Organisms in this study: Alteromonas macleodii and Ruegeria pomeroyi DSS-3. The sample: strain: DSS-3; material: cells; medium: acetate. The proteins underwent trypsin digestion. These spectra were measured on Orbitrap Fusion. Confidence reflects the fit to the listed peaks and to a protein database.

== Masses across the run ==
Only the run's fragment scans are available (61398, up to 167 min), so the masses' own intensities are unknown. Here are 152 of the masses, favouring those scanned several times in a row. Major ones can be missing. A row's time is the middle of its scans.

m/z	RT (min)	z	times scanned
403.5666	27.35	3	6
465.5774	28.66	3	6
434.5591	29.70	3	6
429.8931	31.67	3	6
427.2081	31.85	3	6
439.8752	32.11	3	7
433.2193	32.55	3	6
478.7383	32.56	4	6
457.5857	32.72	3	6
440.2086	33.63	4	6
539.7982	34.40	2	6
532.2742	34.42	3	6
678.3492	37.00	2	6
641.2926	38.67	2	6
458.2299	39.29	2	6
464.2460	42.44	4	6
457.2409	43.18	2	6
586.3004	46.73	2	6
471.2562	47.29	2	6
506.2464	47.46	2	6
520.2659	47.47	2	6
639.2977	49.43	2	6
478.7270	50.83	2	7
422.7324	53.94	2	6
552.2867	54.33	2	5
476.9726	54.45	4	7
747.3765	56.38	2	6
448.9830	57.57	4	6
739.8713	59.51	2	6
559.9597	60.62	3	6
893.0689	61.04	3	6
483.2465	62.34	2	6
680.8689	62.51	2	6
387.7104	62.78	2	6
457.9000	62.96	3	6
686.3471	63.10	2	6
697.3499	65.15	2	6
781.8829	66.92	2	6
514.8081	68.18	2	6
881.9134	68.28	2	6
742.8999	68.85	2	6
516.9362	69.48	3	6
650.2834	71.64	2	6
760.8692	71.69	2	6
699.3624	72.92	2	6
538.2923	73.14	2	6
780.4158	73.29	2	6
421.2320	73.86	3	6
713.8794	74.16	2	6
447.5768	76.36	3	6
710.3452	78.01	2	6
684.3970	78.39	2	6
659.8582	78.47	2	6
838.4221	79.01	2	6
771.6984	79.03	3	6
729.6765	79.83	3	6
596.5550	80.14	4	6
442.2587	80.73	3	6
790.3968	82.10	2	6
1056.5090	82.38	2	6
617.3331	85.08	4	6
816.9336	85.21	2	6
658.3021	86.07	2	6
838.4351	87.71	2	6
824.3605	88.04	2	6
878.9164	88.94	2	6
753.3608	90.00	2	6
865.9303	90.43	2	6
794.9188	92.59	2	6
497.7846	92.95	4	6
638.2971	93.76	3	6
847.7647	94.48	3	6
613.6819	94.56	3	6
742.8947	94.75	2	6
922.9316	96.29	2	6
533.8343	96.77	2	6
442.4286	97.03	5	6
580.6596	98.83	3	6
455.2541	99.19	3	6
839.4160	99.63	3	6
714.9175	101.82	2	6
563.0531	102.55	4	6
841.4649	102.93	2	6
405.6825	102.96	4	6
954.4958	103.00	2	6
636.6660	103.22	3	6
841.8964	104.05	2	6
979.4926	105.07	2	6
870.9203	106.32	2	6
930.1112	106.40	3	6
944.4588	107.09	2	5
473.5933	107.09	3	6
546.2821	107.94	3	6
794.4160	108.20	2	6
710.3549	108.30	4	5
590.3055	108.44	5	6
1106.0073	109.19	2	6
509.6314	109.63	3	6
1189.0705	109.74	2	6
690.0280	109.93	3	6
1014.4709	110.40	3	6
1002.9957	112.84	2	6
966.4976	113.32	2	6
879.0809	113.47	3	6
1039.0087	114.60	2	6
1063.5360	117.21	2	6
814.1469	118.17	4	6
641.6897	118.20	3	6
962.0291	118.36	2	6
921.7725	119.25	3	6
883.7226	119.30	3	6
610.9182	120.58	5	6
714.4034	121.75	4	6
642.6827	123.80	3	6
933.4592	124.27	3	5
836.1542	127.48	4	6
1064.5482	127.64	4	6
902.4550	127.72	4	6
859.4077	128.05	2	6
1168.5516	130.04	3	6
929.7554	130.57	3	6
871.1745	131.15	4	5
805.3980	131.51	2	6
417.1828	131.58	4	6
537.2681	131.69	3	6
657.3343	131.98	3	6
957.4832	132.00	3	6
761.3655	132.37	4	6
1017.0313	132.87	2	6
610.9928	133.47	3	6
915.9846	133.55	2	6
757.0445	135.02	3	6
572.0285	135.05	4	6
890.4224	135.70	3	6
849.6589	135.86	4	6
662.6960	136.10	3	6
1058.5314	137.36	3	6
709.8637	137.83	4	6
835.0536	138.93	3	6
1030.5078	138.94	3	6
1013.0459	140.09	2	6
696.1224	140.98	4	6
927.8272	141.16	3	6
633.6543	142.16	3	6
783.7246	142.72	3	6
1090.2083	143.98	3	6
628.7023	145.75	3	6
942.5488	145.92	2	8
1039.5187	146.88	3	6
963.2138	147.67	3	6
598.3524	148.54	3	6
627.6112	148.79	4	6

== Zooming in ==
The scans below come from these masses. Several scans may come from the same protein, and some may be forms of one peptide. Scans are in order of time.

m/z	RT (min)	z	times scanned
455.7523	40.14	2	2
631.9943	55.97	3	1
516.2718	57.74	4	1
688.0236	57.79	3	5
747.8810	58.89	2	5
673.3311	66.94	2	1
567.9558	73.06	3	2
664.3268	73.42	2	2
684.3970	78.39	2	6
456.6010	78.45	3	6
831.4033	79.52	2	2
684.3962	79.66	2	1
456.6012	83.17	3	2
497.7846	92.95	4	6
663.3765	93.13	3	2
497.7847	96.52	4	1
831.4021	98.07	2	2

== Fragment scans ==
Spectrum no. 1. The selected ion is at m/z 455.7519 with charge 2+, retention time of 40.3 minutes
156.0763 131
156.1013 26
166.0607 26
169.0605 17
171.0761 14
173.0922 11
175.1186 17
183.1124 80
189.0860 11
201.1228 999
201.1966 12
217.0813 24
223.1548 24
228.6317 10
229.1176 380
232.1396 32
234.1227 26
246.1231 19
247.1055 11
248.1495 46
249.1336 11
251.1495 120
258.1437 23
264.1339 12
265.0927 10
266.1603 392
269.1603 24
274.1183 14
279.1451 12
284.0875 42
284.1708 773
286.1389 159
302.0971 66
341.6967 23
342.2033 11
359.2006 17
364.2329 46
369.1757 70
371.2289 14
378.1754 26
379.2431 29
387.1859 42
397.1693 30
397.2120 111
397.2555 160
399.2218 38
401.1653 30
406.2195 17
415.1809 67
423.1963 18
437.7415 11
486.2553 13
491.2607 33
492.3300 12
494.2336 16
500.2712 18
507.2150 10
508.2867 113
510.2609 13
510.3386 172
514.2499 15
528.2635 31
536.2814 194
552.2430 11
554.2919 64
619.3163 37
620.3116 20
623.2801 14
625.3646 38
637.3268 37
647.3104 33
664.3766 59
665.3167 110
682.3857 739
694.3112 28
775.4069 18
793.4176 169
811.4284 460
Sequences that fit: {"VEGDIIHK": "confident"}
Annotation:
a2 201.1228
y2 284.1708
y6 682.3857
y7 811.4284
y2-H2O 266.1603
b2 229.1176
y4 510.3386
y7-H2O 793.4176
y3 397.2555
b3 286.1389
internal IH 251.1495
y7-H2O(2+) 397.2120
internal EGDI 415.1809
internal EGD 302.0971
y6-H2O 664.3766
internal IIH 364.2329
internal EGD-H2O 284.0875
y5 625.3646
internal GDII 399.2218
b4 401.1653
y3-H2O 379.2431
internal IH-CO 223.1548
a3 258.1437
y6(2+) 341.6967
y7(2+) 406.2195
b5 514.2499
a5 486.2553
y4-H2O 492.3300
internal DII 342.2033

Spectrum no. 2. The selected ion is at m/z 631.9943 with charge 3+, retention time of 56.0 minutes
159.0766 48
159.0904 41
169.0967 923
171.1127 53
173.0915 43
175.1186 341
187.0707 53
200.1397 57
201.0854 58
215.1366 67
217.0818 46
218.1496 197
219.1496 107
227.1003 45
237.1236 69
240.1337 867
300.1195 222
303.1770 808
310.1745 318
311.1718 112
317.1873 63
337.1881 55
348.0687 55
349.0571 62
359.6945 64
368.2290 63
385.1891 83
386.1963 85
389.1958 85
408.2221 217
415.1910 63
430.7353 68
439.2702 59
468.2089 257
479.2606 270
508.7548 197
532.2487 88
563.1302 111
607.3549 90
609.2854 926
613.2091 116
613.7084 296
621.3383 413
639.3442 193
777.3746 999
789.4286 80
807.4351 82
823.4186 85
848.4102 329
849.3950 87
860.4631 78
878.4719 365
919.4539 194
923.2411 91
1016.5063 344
Sequences that fit: {"EAAKPAAPAAPAAPAPSDYK": "fairly confident"}
Annotation:
y7 777.3746
y5 609.2854
internal PA 169.0967
b5-H2O(2+) 240.1337
b7-H2O 621.3383
b10 878.4719
y10 1016.5063
y8 848.4102
y2 310.1745
b5-H2O 479.2606
internal PAPSD 468.2089
internal PSD 300.1195
internal PAAPA 408.2221
y10(2+) 508.7548
y9 919.4539
b7 639.3442
b7-H2O(2+) 311.1718
y7(2+) 389.1958
b9 807.4351
b9-H2O 789.4286
b10-H2O 860.4631
b10-H2O(2+) 430.7353
b8-H2O(2+) 359.6945
internal AAKP 368.2290
b2 201.0854
internal AK 200.1397
internal PAAP 337.1881
a2 173.0915

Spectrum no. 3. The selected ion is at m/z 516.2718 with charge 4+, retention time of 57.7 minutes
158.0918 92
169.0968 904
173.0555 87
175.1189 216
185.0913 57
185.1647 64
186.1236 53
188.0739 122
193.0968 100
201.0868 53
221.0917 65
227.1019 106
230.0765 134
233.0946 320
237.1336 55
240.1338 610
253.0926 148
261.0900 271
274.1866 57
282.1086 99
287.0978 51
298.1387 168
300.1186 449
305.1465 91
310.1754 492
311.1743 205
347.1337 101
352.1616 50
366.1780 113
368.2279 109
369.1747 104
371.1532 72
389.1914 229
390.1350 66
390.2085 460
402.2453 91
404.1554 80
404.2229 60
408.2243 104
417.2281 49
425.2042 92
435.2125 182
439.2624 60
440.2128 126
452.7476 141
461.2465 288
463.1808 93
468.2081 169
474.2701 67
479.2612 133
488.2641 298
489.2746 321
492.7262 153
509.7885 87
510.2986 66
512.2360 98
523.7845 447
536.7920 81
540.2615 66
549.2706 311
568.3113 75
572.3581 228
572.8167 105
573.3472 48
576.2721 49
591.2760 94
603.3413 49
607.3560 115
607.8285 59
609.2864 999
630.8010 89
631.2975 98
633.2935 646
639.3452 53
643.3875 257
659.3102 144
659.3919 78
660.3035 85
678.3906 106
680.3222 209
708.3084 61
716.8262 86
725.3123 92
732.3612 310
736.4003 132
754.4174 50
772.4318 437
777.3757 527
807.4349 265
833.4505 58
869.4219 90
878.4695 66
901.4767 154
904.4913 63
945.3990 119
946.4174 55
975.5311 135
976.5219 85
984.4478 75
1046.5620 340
Relative to scan 2, the neutral mass is about 168.10 Da heavier. Recurring here: scan 2's y2, y5, y7 and y7(2+). Moved by the same mass: that scan's b2 to 369.1747 (b4 here), b7 to 807.4349 (b9 here), b9 to 975.5311 (b11 here), b10 to 1046.5620 (b12 here).
Sequences that fit: {"APEAAKPAAPAAPAAPAPSDYK": "confident"}
Annotation:
y5 609.2864
b2 169.0968
internal PAA 240.1338
y7 777.3757
y2 310.1754
internal PSD 300.1186
b12(2+) 523.7845
b12 1046.5620
b11(2+) 488.2641
b9 807.4349
y7(2+) 389.1914
y6 680.3222
internal PAPSD 468.2081
b3 298.1387
b10(2+) 452.7476
b11 975.5311
b11-H2O(2+) 479.2612
b8 736.4003
b5 440.2128
internal AAKP 368.2279
b4 369.1747
internal PAAPA 408.2243
internal PSD-H2O 282.1086
y4 512.2360
y5-H2O 591.2760
internal PSDY 463.1808
y3 425.2042
y5(2+) 305.1465
b6 568.3113
internal APSD 371.1532
b10 904.4913
b9(2+) 404.2229
b14(2+) 607.8285
Likely interfering peptide: GGDGYLDHVGDAQSR, charge 3, m/z 516.23; its peaks: y1 175.1189, b3 230.0765, b4 287.0978, y3 390.2085, y4 461.2465, y5 576.2721, y6 633.2935, y7 732.3612, y8 869.4219, y9 984.4478

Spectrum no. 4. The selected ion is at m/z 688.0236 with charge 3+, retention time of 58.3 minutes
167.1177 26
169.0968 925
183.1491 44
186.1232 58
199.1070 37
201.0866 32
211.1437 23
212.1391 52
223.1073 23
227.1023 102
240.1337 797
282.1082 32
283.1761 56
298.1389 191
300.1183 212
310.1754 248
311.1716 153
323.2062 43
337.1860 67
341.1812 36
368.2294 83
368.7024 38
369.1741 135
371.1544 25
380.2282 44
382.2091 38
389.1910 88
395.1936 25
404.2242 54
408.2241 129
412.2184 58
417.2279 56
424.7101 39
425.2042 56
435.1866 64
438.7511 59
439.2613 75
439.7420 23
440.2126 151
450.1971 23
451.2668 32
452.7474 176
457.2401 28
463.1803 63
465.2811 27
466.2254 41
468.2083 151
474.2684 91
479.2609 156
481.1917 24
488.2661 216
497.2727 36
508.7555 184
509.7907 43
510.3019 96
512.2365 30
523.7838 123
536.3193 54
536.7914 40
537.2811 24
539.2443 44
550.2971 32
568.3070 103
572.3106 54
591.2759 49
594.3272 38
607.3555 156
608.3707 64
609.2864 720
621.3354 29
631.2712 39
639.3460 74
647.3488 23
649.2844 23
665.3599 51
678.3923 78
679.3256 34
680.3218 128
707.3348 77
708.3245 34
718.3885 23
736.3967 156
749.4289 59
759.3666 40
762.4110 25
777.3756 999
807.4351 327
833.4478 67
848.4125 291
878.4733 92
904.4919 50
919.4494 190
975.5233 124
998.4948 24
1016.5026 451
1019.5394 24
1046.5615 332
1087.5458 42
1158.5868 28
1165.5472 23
Same neutral mass as scan 3, in a different charge state. The peaks in common include scan 3's b12(2+), y2, y3, y4, y5, y6, y7 and y7(2+).
Sequences that fit: {"APEAAKPAAPAAPAAPAPSDYK": "confident"}
Annotation:
y7 777.3756
b2 169.0968
internal PAA 240.1337
y5 609.2864
y10 1016.5026
b12 1046.5615
b9 807.4351
y8 848.4125
y2 310.1754
b11(2+) 488.2661
internal PSD 300.1183
b3 298.1389
y9 919.4494
y10(2+) 508.7555
b10(2+) 452.7474
b8 736.3967
b11-H2O(2+) 479.2609
internal AAPA 311.1716
b5 440.2126
internal PAPSD 468.2083
b4 369.1741
internal PAAPA 408.2241
y6 680.3218
b11 975.5233
b12(2+) 523.7838
b6 568.3070
internal PE 227.1023
y7(2+) 389.1910
internal AAKP 368.2294
internal PAAP 337.1860
internal PSDY 463.1803
a5 412.2184
y3 425.2042
b13(2+) 572.3106
b9(2+) 404.2242
b7 665.3599
b10 904.4919
y5-H2O 591.2759
y11 1087.5458
y7-H2O 759.3666
internal PAPSDY 631.2712
y8(2+) 424.7101
b8(2+) 368.7024
internal PEAAKP 594.3272
internal PE-CO 199.1070
a4 341.1812
internal PEAAK 497.2727
internal PSD-H2O 282.1082
b6-H2O 550.2971
internal EA 201.0866
y4 512.2365
y12 1158.5868
internal APSD 371.1544
y10-H2O 998.4948
b8-H2O 718.3885
b7-H2O 647.3488

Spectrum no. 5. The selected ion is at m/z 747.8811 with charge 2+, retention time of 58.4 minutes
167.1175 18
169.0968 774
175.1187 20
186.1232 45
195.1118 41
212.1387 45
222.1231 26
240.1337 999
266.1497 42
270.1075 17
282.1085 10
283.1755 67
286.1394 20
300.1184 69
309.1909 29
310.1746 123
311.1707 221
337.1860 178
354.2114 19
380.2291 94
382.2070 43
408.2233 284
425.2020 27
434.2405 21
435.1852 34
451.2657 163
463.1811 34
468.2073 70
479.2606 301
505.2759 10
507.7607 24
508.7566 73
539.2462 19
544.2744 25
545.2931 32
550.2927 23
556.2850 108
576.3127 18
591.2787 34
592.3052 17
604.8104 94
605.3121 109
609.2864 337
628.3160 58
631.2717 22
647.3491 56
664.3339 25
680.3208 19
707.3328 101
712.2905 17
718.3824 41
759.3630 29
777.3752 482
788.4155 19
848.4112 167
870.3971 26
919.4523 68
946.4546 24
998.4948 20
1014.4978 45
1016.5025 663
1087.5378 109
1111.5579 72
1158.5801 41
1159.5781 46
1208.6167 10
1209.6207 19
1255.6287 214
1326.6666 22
Compared with scan 2, the neutral mass is about 399.21 Da lighter. Recurring here: scan 2's y2, y5, y7, y8, y9, y10 and y10(2+). Moved by the same mass: scan 2's b7 to 240.1337 (b3 here), b9 to 408.2233 (b5 here), b10 to 479.2606 (b6 here).
Sequences that fit: {"PAAPAAPAAPAPSDYK": "confident"}
Annotation:
b3 240.1337
b2 169.0968
y10 1016.5025
y7 777.3752
y5 609.2864
b6 479.2606
b5 408.2233
internal AAPA 311.1707
y13 1255.6287
b4 337.1860
y8 848.4112
a6 451.2657
y2 310.1746
y11 1087.5378
a5 380.2291
y10(2+) 508.7566
internal PAPSD 468.2073
internal PSD 300.1184
y9 919.4523
y13(2+) 628.3160
b8 647.3491
y12 M+1 1159.5781
a3 212.1387
internal PAP 266.1497
y12 1158.5801
b9 718.3824
y5-H2O 591.2787
internal PSDY 463.1811
y7-H2O 759.3630
a4 309.1909
y3 425.2020
b3-H2O 222.1231
y11(2+) 544.2744
internal PAPSDY 631.2717
y14 1326.6666
y10-H2O 998.4948
y6 680.3208
b7 576.3127
internal PAAPAP 505.2759
internal PSD-H2O 282.1085

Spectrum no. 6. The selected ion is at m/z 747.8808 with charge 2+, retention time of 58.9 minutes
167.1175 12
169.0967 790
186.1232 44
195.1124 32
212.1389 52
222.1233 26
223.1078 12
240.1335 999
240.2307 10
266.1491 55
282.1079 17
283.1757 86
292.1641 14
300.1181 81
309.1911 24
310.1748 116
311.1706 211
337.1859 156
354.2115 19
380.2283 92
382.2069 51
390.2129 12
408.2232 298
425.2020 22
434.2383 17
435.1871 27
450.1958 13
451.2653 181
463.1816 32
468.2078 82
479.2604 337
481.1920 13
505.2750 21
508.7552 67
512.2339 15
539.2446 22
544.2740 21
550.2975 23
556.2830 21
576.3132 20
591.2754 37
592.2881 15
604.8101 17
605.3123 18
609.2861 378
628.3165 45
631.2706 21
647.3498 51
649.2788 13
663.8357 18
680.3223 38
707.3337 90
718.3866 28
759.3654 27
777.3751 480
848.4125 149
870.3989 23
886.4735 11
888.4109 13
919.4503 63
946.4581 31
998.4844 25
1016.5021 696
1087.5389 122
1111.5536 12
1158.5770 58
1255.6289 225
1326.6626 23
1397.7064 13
The same precursor as scan 5. The peaks in common include that scan's y10, y10(2+), y11, y11(2+), y12, y13, y13(2+) and y14.
Sequences that fit: {"PAAPAAPAAPAPSDYK": "confident"}
Annotation:
b3 240.1335
b2 169.0967
y10 1016.5021
y7 777.3751
y5 609.2861
b6 479.2604
b5 408.2232
y13 1255.6289
internal AAPA 311.1706
a6 451.2653
b4 337.1859
y8 848.4125
y11 1087.5389
y2 310.1748
a5 380.2283
internal PAPSD 468.2078
internal PSD 300.1181
y10(2+) 508.7552
y9 919.4503
y12 1158.5770
internal PAP 266.1491
a3 212.1389
b8 647.3498
y13(2+) 628.3165
y6 680.3223
y5-H2O 591.2754
internal PSDY 463.1816
b9 718.3866
y7-H2O 759.3654
b3-H2O 222.1233
y10-H2O 998.4844
a4 309.1911
y14 1326.6626
y3 425.2020
internal PAPSDY 631.2706
internal PAAPAP 505.2750
y11(2+) 544.2740
b7 576.3132
y14(2+) 663.8357
internal PSD-H2O 282.1079
y4 512.2339
y2-H2O 292.1641
y15 1397.7064
b5-H2O 390.2129
b11 886.4735

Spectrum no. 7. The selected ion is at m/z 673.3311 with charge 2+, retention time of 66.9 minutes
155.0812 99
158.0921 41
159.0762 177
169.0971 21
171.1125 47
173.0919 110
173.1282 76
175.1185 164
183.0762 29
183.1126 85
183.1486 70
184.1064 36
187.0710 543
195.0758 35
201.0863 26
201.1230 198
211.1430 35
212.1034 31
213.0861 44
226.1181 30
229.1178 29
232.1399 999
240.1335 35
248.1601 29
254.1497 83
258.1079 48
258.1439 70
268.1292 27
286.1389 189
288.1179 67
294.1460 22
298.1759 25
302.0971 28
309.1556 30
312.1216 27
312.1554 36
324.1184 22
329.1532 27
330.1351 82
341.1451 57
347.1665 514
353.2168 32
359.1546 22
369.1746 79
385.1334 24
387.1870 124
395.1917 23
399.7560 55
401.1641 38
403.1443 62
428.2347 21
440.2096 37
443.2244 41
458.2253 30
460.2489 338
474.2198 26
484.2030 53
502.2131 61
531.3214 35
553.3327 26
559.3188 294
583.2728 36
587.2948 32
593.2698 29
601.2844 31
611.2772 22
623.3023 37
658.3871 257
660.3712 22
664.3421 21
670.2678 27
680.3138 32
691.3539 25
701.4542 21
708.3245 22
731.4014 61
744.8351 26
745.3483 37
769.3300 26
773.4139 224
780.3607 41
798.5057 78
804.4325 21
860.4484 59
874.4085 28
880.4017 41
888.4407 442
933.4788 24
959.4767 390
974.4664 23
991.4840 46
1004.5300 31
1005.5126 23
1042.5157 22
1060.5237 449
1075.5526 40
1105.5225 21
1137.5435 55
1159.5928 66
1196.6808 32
Sequences that fit: {"GEVTADDVVIN(deam)GR": "confident"}
Annotation:
y2 232.1399
b2 187.0710
y3 347.1665
y10 1060.5237
y8 888.4407
y9 959.4767
y4 460.2489
y5 559.3188
y6 658.3871
y7 773.4139
internal VT 201.1230
b3 286.1389
a2 159.0762
y1 175.1185
b4 387.1870
internal TA 173.0919
internal TA-H2O 155.0812
internal VT-H2O 183.1126
b4-H2O 369.1746
internal VT-CO 173.1282
a3 258.1439
internal TAD 288.1179
y11 1159.5928
internal TADD 403.1443
y1-NH3 158.0921
y4-NH3 443.2244
internal ADDV 401.1641
b5-H2O 440.2096
b5 458.2253
internal EV 229.1178
internal ADD 302.0971
b7-H2O 670.2678
y3-H2O 329.1532
b3-H2O 268.1292
b8-H2O 769.3300
y10-H2O 1042.5157

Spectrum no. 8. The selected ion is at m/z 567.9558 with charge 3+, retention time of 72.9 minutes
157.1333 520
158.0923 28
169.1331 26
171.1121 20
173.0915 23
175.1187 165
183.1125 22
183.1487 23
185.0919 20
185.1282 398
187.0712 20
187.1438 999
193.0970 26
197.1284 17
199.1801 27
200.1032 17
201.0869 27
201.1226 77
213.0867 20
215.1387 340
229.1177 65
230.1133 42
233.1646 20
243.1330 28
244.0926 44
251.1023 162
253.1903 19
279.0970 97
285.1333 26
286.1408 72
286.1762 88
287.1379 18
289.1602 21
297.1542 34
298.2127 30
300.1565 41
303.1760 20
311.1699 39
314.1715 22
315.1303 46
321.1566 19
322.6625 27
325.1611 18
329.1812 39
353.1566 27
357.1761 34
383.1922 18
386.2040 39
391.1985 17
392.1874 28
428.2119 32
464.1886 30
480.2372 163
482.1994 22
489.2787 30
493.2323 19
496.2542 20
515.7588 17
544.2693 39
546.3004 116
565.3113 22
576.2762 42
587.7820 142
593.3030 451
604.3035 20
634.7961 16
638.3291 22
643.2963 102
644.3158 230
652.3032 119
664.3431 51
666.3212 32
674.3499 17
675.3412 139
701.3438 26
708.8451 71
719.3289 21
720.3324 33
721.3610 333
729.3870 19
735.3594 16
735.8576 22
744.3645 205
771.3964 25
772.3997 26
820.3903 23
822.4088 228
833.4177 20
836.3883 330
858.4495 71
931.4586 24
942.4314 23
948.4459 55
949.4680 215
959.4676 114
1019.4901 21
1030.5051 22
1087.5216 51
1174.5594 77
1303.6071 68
Sequences that fit: {"TIAIESGAHFEGSVQR": "confident"}
Annotation:
a2 187.1438
internal IA-CO 157.1333
internal IA 185.1282
b2 215.1387
y7 822.4088
y14(2+) 744.3645
y1 175.1187
y8(2+) 480.2372
y11(2+) 587.7820
y6 675.3412
y12(2+) 652.3032
y5 546.3004
y8 959.4676
y12-H2O(2+) 643.2963
b3 286.1762
y11 1174.5594
y13(2+) 708.8451
y12 1303.6071
y10 1087.5216
y10(2+) 544.2693
internal IAI 298.2127
y4 489.2787
internal IE 243.1330
y1-NH3 158.0923
internal SGAH 353.1566
internal HF 285.1333
internal AIE 314.1715
y14-NH3(2+) 735.8576
y9 1030.5051
internal EG 187.0712
y2 303.1760
y9(2+) 515.7588
b2-H2O 197.1284
y14-H2O(2+) 735.3594

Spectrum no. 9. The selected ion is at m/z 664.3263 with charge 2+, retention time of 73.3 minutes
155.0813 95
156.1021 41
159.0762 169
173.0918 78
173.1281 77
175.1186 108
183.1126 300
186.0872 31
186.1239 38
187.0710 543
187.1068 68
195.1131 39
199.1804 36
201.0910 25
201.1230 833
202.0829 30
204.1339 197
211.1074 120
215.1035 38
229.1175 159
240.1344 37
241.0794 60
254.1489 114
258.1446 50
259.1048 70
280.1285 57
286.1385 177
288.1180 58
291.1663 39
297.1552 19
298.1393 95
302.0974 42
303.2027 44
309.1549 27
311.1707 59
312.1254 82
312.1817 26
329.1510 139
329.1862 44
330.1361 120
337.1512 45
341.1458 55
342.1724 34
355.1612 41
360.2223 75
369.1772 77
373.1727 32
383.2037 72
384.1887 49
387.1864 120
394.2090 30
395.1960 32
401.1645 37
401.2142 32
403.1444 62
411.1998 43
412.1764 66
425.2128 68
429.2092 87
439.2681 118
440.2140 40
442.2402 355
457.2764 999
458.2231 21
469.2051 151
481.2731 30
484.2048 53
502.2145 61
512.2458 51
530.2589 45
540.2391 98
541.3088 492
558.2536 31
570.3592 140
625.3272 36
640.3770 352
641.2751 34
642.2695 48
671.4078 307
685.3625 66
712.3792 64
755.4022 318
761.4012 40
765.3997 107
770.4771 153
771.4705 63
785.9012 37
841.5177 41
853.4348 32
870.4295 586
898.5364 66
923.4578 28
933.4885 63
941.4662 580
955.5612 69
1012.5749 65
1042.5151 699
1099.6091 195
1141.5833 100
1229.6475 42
Against scan 7, the neutral mass is about 18.01 Da lighter. Recurring here: scan 7's b2, b3, b4, b5 and y1. Shifted by that mass: scan 7's y4 to 442.2402, y5 to 541.3088, y6 to 640.3770, y7 to 755.4022, y8 to 870.4295.
Sequences that fit: {"GEVTADDVVIN(-nh3)GR": "leaning"}
Annotation:
internal VT 201.1230
y10 1042.5151
y8 870.4295
y9 941.4662
b2 187.0710
y5 541.3088
y4 442.2402
y6 640.3770
y7 755.4022
internal IN(-nh3)-CO 183.1126
b3 286.1385
a2 159.0762
internal EV 229.1175
b4 387.1864
internal IN(-nh3) 211.1074
y1 175.1186
y11 1141.5833
internal TA-H2O 155.0813
internal TA 173.0918
internal VT-CO 173.1281
b4-H2O 369.1772
internal DV-CO 187.1068
y4-NH3 425.2128
internal TADD 403.1444
internal TAD 288.1180
a3 258.1446
internal ADD 302.0974
b5-H2O 440.2140
internal DV 215.1035
internal ADDV 401.1645
y9-H2O 923.4578
y6-NH3(2+) 312.1817
b5 458.2231

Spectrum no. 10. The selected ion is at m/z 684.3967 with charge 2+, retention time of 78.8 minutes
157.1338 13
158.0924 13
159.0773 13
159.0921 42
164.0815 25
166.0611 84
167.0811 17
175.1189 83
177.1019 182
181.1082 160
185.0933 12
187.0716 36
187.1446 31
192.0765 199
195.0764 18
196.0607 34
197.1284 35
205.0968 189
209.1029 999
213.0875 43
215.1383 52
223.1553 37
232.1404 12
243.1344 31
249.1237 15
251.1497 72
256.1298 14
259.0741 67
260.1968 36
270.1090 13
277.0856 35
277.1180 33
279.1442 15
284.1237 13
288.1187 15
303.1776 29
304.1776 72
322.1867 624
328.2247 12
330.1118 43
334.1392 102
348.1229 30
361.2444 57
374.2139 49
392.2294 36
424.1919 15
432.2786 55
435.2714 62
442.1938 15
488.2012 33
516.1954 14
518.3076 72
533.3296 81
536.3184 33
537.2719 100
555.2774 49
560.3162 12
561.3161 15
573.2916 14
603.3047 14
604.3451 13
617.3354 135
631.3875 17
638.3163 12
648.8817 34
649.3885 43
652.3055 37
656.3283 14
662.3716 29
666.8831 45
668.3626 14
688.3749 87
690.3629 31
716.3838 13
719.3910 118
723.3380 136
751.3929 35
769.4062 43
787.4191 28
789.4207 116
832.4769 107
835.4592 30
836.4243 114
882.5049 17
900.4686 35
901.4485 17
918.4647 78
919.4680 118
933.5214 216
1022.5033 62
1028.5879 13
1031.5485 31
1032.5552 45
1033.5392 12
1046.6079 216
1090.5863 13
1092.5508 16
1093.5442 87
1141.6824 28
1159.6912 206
Sequences that fit: {"AHLLTIGETATIK": "confident"}
Annotation:
b2 209.1029
b3 322.1867
y10 1046.6079
y9 933.5214
y11 1159.6912
a2 181.1082
y7 719.3910
y8 832.4769
y5 533.3296
internal HL 251.1497
b5-H2O 518.3076
b3-H2O 304.1776
b4 435.2714
y3 361.2444
y4 432.2786
internal LT 215.1383
y12(2+) M+1 649.3885
internal HL-CO 223.1553
internal GE 187.0716
y2 260.1968
internal LT-H2O 197.1284
y12(2+) 648.8817
b5 536.3184
internal LT-CO 187.1446
b8 835.4592
y6 662.3716
y11-H2O 1141.6824
b6-H2O 631.3875
internal GET 288.1187
y10-H2O 1028.5879
internal GET-H2O 270.1090
internal GE-CO 159.0773
b11-H2O 1090.5863
internal LLT 328.2247
Likely interfering peptide: EM(ox)AWIADQYAR, charge 2, m/z 685.31; its peaks: y1 175.1189, b2 277.0856, b3 348.1229, y5 652.3055, y6 723.3380, y7 836.4243, y8 1022.5033, y9 1093.5442

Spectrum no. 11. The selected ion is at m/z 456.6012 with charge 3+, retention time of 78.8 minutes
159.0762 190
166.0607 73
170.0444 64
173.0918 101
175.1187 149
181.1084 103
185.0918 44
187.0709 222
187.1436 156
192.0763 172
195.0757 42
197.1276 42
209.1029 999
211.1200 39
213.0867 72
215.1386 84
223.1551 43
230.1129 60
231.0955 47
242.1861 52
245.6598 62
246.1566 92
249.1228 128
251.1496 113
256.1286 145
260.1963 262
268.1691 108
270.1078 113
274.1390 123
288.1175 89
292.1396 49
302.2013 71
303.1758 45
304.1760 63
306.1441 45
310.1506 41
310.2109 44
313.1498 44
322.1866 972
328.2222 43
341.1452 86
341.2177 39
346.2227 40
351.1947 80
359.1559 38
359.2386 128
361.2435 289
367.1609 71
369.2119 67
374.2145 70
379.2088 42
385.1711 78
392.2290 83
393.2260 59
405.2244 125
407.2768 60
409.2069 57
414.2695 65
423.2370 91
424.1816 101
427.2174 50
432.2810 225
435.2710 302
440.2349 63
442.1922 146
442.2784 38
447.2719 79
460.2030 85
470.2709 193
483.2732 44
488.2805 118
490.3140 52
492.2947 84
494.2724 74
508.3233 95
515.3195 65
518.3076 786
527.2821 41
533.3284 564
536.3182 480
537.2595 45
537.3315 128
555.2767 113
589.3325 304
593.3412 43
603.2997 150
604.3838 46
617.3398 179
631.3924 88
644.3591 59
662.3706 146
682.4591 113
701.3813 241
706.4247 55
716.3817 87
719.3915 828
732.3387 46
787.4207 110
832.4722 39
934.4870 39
The same neutral mass as scan 10, in a different charge state and at about the same time. The peaks in common include that scan's b5, y2, y3, y4, y5, y6, y7 and y8.
Sequences that fit: {"AHLLTIGETATIK": "confident"}
Annotation:
b2 209.1029
b3 322.1866
y7 719.3915
b5-H2O 518.3076
y5 533.3284
b5 536.3182
b4 435.2710
y3 361.2435
y2 260.1963
y7-H2O 701.3813
y4 432.2810
internal GE 187.0709
internal GE-CO 159.0762
internal LT-CO 187.1436
y6 662.3706
internal TAT-H2O 256.1286
internal TAT 274.1390
internal GET-H2O 270.1078
internal HL 251.1496
a2 181.1084
internal TA 173.0918
a5 508.3233
internal GET 288.1175
b6-H2O 631.3924
internal LT 215.1386
y7-H2O(2+) 351.1947
internal ET-H2O 213.0867
y5-H2O 515.3195
y4-H2O 414.2695
b3-H2O 304.1760
a4 407.2768
y6-H2O 644.3591
b7 706.4247
y2-H2O 242.1861
internal ET 231.0955
internal LLT-H2O 310.2109
internal LLT 328.2222
internal HL-CO 223.1551
internal LT-H2O 197.1276
y8 832.4722
internal GETA 359.1559

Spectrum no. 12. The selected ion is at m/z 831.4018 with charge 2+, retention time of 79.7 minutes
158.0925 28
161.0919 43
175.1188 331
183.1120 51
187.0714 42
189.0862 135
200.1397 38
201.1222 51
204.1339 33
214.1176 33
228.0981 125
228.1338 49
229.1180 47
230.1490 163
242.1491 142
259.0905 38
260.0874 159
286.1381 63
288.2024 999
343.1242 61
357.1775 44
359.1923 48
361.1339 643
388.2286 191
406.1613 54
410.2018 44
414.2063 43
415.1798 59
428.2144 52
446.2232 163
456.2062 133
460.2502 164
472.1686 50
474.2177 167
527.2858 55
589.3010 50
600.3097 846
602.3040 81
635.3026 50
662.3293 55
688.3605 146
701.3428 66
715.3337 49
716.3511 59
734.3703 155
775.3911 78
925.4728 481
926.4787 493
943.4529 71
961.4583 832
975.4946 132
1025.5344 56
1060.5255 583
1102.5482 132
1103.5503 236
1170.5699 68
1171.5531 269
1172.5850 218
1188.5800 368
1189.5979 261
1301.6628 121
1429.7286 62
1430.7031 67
Sequences that fit: {"TSGDIQVEGSVEGDIR": "confident"}
Annotation:
y2 288.2024
y9 961.4583
b4 361.1339
y10 1060.5255
y11 1188.5800
y1 175.1188
y11-NH3 1171.5531
b5 474.2177
y4 460.2502
a5 446.2232
internal SGD 260.0874
y6 688.3605
internal IQ 242.1491
b2 189.0862
b5-H2O 456.2062
b3-H2O 228.0981
y12 1301.6628
y7 775.3911
y9-H2O 943.4529
y11-H2O 1170.5699
b7 701.3428
internal GDI 286.1381
b4-H2O 343.1242
internal EGDI 415.1798
internal DI-CO 201.1222
internal QV 228.1338
internal DI 229.1180
internal DIQ 357.1775
a2 161.0919
internal EG 187.0714
internal QV-CO 200.1397
y1-NH3 158.0925
Likely interfering peptide: TKEEFVPIDPDNVR, charge 2, m/z 829.92; its peaks: b2 230.1490, b3 359.1923, y3 388.2286, y5 600.3097, b5 635.3026, y6 715.3337, b6 734.3703, y8 925.4728

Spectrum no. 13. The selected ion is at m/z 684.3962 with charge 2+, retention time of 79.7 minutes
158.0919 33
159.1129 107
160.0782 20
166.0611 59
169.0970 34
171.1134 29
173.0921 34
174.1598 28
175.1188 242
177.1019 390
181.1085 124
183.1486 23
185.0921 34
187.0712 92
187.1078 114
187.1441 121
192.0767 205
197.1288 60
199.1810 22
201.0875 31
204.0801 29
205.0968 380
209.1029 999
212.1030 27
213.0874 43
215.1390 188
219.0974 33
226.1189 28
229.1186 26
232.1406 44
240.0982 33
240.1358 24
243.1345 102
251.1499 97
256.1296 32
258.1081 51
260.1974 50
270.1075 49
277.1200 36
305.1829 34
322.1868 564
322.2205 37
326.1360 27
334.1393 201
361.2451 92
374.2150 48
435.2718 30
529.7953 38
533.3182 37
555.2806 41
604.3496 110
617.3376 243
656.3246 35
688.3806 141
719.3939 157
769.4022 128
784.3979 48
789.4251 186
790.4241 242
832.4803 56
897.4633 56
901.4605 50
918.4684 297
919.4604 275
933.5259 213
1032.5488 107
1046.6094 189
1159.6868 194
The same precursor as scan 10. Shared peaks include scan 10's b4, y2, y3, y7, y8, y9, y10 and y11.
Sequences that fit: {"AHLLTIGETATIK": "confident"}
Annotation:
b2 209.1029
b3 322.1868
y9 933.5259
y11 1159.6868
y10 1046.6094
y7 719.3939
a2 181.1085
y3 361.2451
y8 832.4803
y2 260.1974
b4 435.2718

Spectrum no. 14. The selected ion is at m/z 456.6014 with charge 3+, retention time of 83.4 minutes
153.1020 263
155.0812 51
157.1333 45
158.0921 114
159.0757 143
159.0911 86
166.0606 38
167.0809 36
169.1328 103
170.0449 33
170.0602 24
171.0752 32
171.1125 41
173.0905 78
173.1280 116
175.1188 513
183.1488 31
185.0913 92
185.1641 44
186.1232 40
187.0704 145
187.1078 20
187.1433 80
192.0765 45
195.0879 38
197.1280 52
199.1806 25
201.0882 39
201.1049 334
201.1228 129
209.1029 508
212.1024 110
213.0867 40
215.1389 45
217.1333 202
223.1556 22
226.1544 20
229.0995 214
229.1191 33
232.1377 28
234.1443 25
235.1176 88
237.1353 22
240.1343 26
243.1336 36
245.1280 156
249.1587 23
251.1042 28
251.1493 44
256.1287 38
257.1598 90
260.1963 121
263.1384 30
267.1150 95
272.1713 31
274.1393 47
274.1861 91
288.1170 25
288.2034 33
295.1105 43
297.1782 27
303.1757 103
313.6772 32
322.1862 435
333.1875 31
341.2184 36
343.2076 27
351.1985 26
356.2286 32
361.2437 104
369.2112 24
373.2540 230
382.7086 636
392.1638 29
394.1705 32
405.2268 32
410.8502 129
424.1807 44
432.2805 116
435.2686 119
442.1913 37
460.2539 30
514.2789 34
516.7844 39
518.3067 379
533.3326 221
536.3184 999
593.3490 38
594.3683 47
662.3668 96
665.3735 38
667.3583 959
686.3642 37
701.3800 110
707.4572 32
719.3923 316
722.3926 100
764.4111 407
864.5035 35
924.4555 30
Same precursor as scan 11, but 5 min later. The peaks in common include that scan's b4, b5, y2, y3, y4, y5, y6 and y7.
Sequences that fit: {"AHLLTIGETATIK": "confident"}
Annotation:
b5 536.3184
b2 209.1029
b3 322.1862
b5-H2O 518.3067
y7 719.3923
y5 533.3326
y2 260.1963
b4 435.2686
y4 432.2805
y7-H2O 701.3800
y3 361.2437
y6 662.3668
internal TAT 274.1393
internal TAT-H2O 256.1287
y7-H2O(2+) 351.1985
internal GET 288.1170

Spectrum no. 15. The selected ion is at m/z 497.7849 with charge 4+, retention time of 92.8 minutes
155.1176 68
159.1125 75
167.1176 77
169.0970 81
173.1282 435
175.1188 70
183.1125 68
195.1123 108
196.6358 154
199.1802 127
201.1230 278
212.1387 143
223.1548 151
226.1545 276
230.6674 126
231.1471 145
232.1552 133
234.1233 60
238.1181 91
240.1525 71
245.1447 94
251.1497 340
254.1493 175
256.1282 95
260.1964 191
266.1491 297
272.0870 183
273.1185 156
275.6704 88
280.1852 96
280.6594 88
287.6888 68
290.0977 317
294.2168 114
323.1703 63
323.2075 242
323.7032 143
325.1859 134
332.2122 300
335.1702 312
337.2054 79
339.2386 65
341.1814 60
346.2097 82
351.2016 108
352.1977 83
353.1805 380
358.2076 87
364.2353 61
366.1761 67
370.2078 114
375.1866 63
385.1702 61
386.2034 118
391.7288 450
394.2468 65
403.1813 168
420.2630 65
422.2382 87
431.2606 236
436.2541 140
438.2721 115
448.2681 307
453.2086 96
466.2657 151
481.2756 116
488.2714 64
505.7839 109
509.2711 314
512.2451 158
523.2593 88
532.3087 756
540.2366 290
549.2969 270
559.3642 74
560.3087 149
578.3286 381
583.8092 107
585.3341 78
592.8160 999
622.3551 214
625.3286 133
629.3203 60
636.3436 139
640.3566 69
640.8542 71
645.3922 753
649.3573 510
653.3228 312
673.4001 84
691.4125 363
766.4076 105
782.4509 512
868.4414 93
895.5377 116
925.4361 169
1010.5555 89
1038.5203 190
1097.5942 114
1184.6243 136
Sequences that fit: {"PKPPASILSSDLHITGNIK": "confident"}
Annotation:
y11(2+) 592.8160
y5 532.3087
y6 645.3922
y7 782.4509
y12(2+) 649.3573
y7(2+) 391.7288
internal SI-CO 173.1282
b6 578.3286
internal PPAS 353.1805
b7 691.4125
internal LH 251.1497
internal SSD 290.0977
y8(2+) 448.2681
internal PPA 266.1491
internal SI 201.1230
b2 226.1545
y10(2+) 549.2969
b3 323.2075
y4 431.2606
y2 260.1964
internal SSD-H2O 272.0870
internal LSSD 403.1813
internal TGN 273.1185
internal PPASI 466.2657
internal LH-CO 223.1548
y11 1184.6243
internal ITGN 386.2034
y8 895.5377
b10-NH3(2+) 481.2756
y10 1097.5942
y9(2+) 505.7839
internal PP 195.1123
y11-H2O(2+) 583.8092
internal SDLH 453.2086
internal PAS 256.1282
internal PAS-H2O 238.1181
y9 1010.5555
b6-H2O(2+) 280.6594
b7-H2O 673.4001
internal HIT 352.1977
b7(2+) 346.2097
internal PA 169.0970
b7-H2O(2+) 337.2054
internal PP-CO 167.1176
y12-H2O(2+) M+1 640.8542
y12-H2O(2+) 640.3566
internal SI-H2O 183.1125
internal DLH 366.1761
b4 420.2630
internal KPPA 394.2468
internal LHI 364.2353

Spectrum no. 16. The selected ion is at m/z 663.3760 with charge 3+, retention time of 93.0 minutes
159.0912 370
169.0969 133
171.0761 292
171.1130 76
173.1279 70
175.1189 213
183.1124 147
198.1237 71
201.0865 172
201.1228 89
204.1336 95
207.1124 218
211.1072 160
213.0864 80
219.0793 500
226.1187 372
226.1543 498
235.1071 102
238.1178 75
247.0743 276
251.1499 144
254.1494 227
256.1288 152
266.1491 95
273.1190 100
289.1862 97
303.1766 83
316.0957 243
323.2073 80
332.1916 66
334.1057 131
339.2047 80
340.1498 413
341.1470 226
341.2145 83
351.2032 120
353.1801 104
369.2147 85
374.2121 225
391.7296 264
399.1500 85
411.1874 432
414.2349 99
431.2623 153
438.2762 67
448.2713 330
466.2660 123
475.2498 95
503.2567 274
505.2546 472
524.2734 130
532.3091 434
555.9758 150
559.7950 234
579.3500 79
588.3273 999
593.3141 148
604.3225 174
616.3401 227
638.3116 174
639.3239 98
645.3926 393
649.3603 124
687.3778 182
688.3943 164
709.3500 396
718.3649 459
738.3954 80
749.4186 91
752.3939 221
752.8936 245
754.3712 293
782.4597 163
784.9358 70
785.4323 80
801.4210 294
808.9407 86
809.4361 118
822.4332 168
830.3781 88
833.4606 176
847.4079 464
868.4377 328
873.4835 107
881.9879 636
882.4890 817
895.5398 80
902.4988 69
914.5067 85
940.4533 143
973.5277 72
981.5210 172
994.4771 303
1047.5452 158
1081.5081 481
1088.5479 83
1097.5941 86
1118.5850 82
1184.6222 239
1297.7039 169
The same neutral mass as scan 15, in a different charge state and at about the same time. The peaks in common include that scan's y5, y6, y7(2+), y8, y8(2+), y10, y11 and y12(2+).
Sequences that fit: {"PKPPASILSSDLHITGNIK": "confident"}
Annotation:
y17(3+) 588.3273
y17(2+) M+1 882.4890
y17(2+) 881.9879
b2 226.1543
y5 532.3091
y6 645.3926
y8(2+) 448.2713
y7(2+) 391.7296
y11 1184.6222
y16(2+) 833.4606
y12 1297.7039
y4 431.2623
internal PAS 256.1288
y16(3+) 555.9758
y12(2+) 649.3603
internal PPASI 466.2660
internal PPAS 353.1801
internal TGN 273.1190
y4-NH3 414.2349
internal PPA 266.1491
y14(2+) 749.4186
y10 1097.5941
internal PASI 369.2147
y8 895.5398
y15(2+) M+1 785.4323
b3 323.2073
internal PPASIL 579.3500
internal PAS-H2O 238.1178
y15(2+) 784.9358

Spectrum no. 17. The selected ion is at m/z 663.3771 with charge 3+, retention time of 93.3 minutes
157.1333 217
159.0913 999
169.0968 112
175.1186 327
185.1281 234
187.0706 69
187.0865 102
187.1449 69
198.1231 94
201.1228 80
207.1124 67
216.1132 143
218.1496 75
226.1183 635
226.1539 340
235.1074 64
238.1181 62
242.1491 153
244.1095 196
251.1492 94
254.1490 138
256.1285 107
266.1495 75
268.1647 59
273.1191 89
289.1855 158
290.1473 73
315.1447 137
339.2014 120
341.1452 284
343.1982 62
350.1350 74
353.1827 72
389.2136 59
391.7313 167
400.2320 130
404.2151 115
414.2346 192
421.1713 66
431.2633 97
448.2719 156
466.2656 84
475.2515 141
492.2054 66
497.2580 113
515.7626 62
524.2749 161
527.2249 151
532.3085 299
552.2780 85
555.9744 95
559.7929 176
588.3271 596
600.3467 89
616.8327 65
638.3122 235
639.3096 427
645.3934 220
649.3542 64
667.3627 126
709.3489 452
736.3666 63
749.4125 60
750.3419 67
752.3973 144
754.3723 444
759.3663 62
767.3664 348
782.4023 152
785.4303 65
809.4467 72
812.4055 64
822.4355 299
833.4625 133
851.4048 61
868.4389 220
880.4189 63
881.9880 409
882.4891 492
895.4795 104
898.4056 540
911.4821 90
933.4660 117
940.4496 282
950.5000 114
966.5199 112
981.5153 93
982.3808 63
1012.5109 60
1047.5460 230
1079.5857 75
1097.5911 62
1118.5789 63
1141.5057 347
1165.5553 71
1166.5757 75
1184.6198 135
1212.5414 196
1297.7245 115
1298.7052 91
Same neutral mass as scan 15, at another charge and at about the same time. The peaks in common include that scan's y4, y5, y6, y7(2+), y8(2+), y10, y11 and y12(2+).
Sequences that fit: {"PKPPASILSSDLHITGNIK": "confident"}
Annotation:
y17(3+) 588.3271
y17(2+) M+1 882.4891
y17(2+) 881.9880
b2 226.1539
y5 532.3085
y6 645.3934
y4-NH3 414.2346
y7(2+) 391.7313
y8(2+) 448.2719
y11 1184.6198
y16(2+) 833.4625
y12 1297.7245
y4 431.2633
y16(3+) 555.9744
y10-H2O 1079.5857
y12(2+) 649.3542
y10 1097.5911
y14(2+) 749.4125

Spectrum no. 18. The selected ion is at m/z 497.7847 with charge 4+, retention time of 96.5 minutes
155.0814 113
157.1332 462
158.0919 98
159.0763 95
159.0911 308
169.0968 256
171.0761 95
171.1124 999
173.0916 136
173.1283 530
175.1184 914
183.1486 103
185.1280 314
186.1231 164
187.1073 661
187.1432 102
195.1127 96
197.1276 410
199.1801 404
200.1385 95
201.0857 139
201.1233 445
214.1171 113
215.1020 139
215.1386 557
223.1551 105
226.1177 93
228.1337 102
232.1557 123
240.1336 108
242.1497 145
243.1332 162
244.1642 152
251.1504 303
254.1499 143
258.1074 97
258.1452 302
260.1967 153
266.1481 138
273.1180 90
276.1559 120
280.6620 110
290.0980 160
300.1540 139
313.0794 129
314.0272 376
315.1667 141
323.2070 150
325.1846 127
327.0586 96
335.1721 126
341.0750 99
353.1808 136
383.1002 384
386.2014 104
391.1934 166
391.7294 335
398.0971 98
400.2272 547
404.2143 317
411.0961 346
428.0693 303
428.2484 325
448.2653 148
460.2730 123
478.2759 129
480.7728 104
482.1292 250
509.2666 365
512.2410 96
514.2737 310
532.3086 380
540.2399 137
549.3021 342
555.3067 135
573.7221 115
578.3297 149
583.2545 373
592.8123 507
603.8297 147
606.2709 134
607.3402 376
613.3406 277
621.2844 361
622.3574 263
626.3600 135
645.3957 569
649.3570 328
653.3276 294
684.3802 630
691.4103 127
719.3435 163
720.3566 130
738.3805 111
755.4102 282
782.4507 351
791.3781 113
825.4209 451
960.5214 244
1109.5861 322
Same neutral mass as scan 17, in a different charge state, but 3 min later. The peaks in common include that scan's y5, y6, y7(2+), y8(2+) and y12(2+).
Sequences that fit: {"PKPPASILSSDLHITGNIK": "confident"}
Annotation:
y6 645.3957
y11(2+) 592.8123
y5 532.3086
y7 782.4507
y10(2+) 549.3021
y7(2+) 391.7294
y12(2+) 649.3570
y5-NH3(2+) 258.1452
y2 260.1967
b3 323.2070
b6 578.3297
y8(2+) 448.2653
b7 691.4103
b6-H2O(2+) 280.6620
b10-H2O(2+) 480.7728

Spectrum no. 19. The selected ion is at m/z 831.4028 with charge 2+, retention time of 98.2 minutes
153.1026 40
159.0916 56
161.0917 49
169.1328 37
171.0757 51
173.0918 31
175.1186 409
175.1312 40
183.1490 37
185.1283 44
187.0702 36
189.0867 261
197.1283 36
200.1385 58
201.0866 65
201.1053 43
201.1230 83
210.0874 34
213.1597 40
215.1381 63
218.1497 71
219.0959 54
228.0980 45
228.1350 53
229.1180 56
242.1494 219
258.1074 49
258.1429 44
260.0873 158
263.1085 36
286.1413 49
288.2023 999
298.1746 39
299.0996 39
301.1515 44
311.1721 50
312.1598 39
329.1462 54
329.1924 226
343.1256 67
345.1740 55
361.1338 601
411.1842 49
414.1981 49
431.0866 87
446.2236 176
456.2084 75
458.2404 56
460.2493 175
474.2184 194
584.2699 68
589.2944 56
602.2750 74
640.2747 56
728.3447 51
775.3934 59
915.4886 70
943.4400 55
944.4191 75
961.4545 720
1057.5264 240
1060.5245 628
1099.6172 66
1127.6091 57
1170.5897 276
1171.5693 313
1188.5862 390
Same precursor as scan 12, but 19 min later. Recurring here: scan 12's b5, y1, y2, y4, y7, y9, y10 and y11.
Sequences that fit: {"TSGDIQVEGSVEGDIR": "confident"}
Annotation:
y2 288.2023
y9 961.4545
y10 1060.5245
b4 361.1338
y1 175.1186
y11 1188.5862
b2 189.0867
internal IQ 242.1494
b5 474.2184
a5 446.2236
y4 460.2493
internal SGD 260.0873
internal DI-CO 201.1230
b5-H2O 456.2084
b6 602.2750
b6-H2O 584.2699
b4-H2O 343.1256
y7 775.3934
internal QV-CO 200.1385
y5 589.2944
internal DI 229.1180
y9-H2O 943.4400
internal QV 228.1350
b2-H2O 171.0757
internal GDI 286.1413
internal GDIQ 414.1981
a2 161.0917
b3-H2O 228.0980
internal EG 187.0702

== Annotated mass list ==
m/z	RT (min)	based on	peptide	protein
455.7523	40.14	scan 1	VEGDIIHK	Uncharacterized protein (Q5LR98)
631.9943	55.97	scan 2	EAAKPAAPAAPAAPAPSDYK	Uncharacterized protein (Q5LR98)
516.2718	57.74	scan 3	APEAAKPAAPAAPAAPAPSDYK	Uncharacterized protein (Q5LR98)
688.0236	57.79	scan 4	APEAAKPAAPAAPAAPAPSDYK	Uncharacterized protein (Q5LR98)
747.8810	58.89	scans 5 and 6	PAAPAAPAAPAPSDYK	Uncharacterized protein (Q5LR98)
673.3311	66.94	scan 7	GEVTADDVVIN(deam)GR	Uncharacterized protein (Q5LR98)
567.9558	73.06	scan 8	TIAIESGAHFEGSVQR	Uncharacterized protein (Q5LR98)
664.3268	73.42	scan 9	GEVTADDVVIN(-nh3)GR (uncertain)	Uncharacterized protein (Q5LR98), if the peptide is right
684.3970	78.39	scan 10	AHLLTIGETATIK	Uncharacterized protein (Q5LR98)
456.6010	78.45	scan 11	AHLLTIGETATIK	Uncharacterized protein (Q5LR98)
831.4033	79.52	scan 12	TSGDIQVEGSVEGDIR	Uncharacterized protein (Q5LR98)
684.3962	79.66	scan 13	AHLLTIGETATIK	Uncharacterized protein (Q5LR98)
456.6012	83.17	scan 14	AHLLTIGETATIK	Uncharacterized protein (Q5LR98)
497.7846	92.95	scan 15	PKPPASILSSDLHITGNIK	Uncharacterized protein (Q5LR98)
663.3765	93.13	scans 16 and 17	PKPPASILSSDLHITGNIK	Uncharacterized protein (Q5LR98)
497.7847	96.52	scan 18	PKPPASILSSDLHITGNIK	Uncharacterized protein (Q5LR98)
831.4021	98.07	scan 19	TSGDIQVEGSVEGDIR	Uncharacterized protein (Q5LR98)

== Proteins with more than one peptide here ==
- Scans 1, 2, 3, 4, 5, 6, 7, 8, 10, 11, 12, 13, 14, 15, 16, 17, 18 and 19: 9 peptides of Uncharacterized protein (SPO2231, Q5LR98). These scans cover residues 14-35, 41-101 and 119-142 of its 171 residues. Scan 9 may belong here too.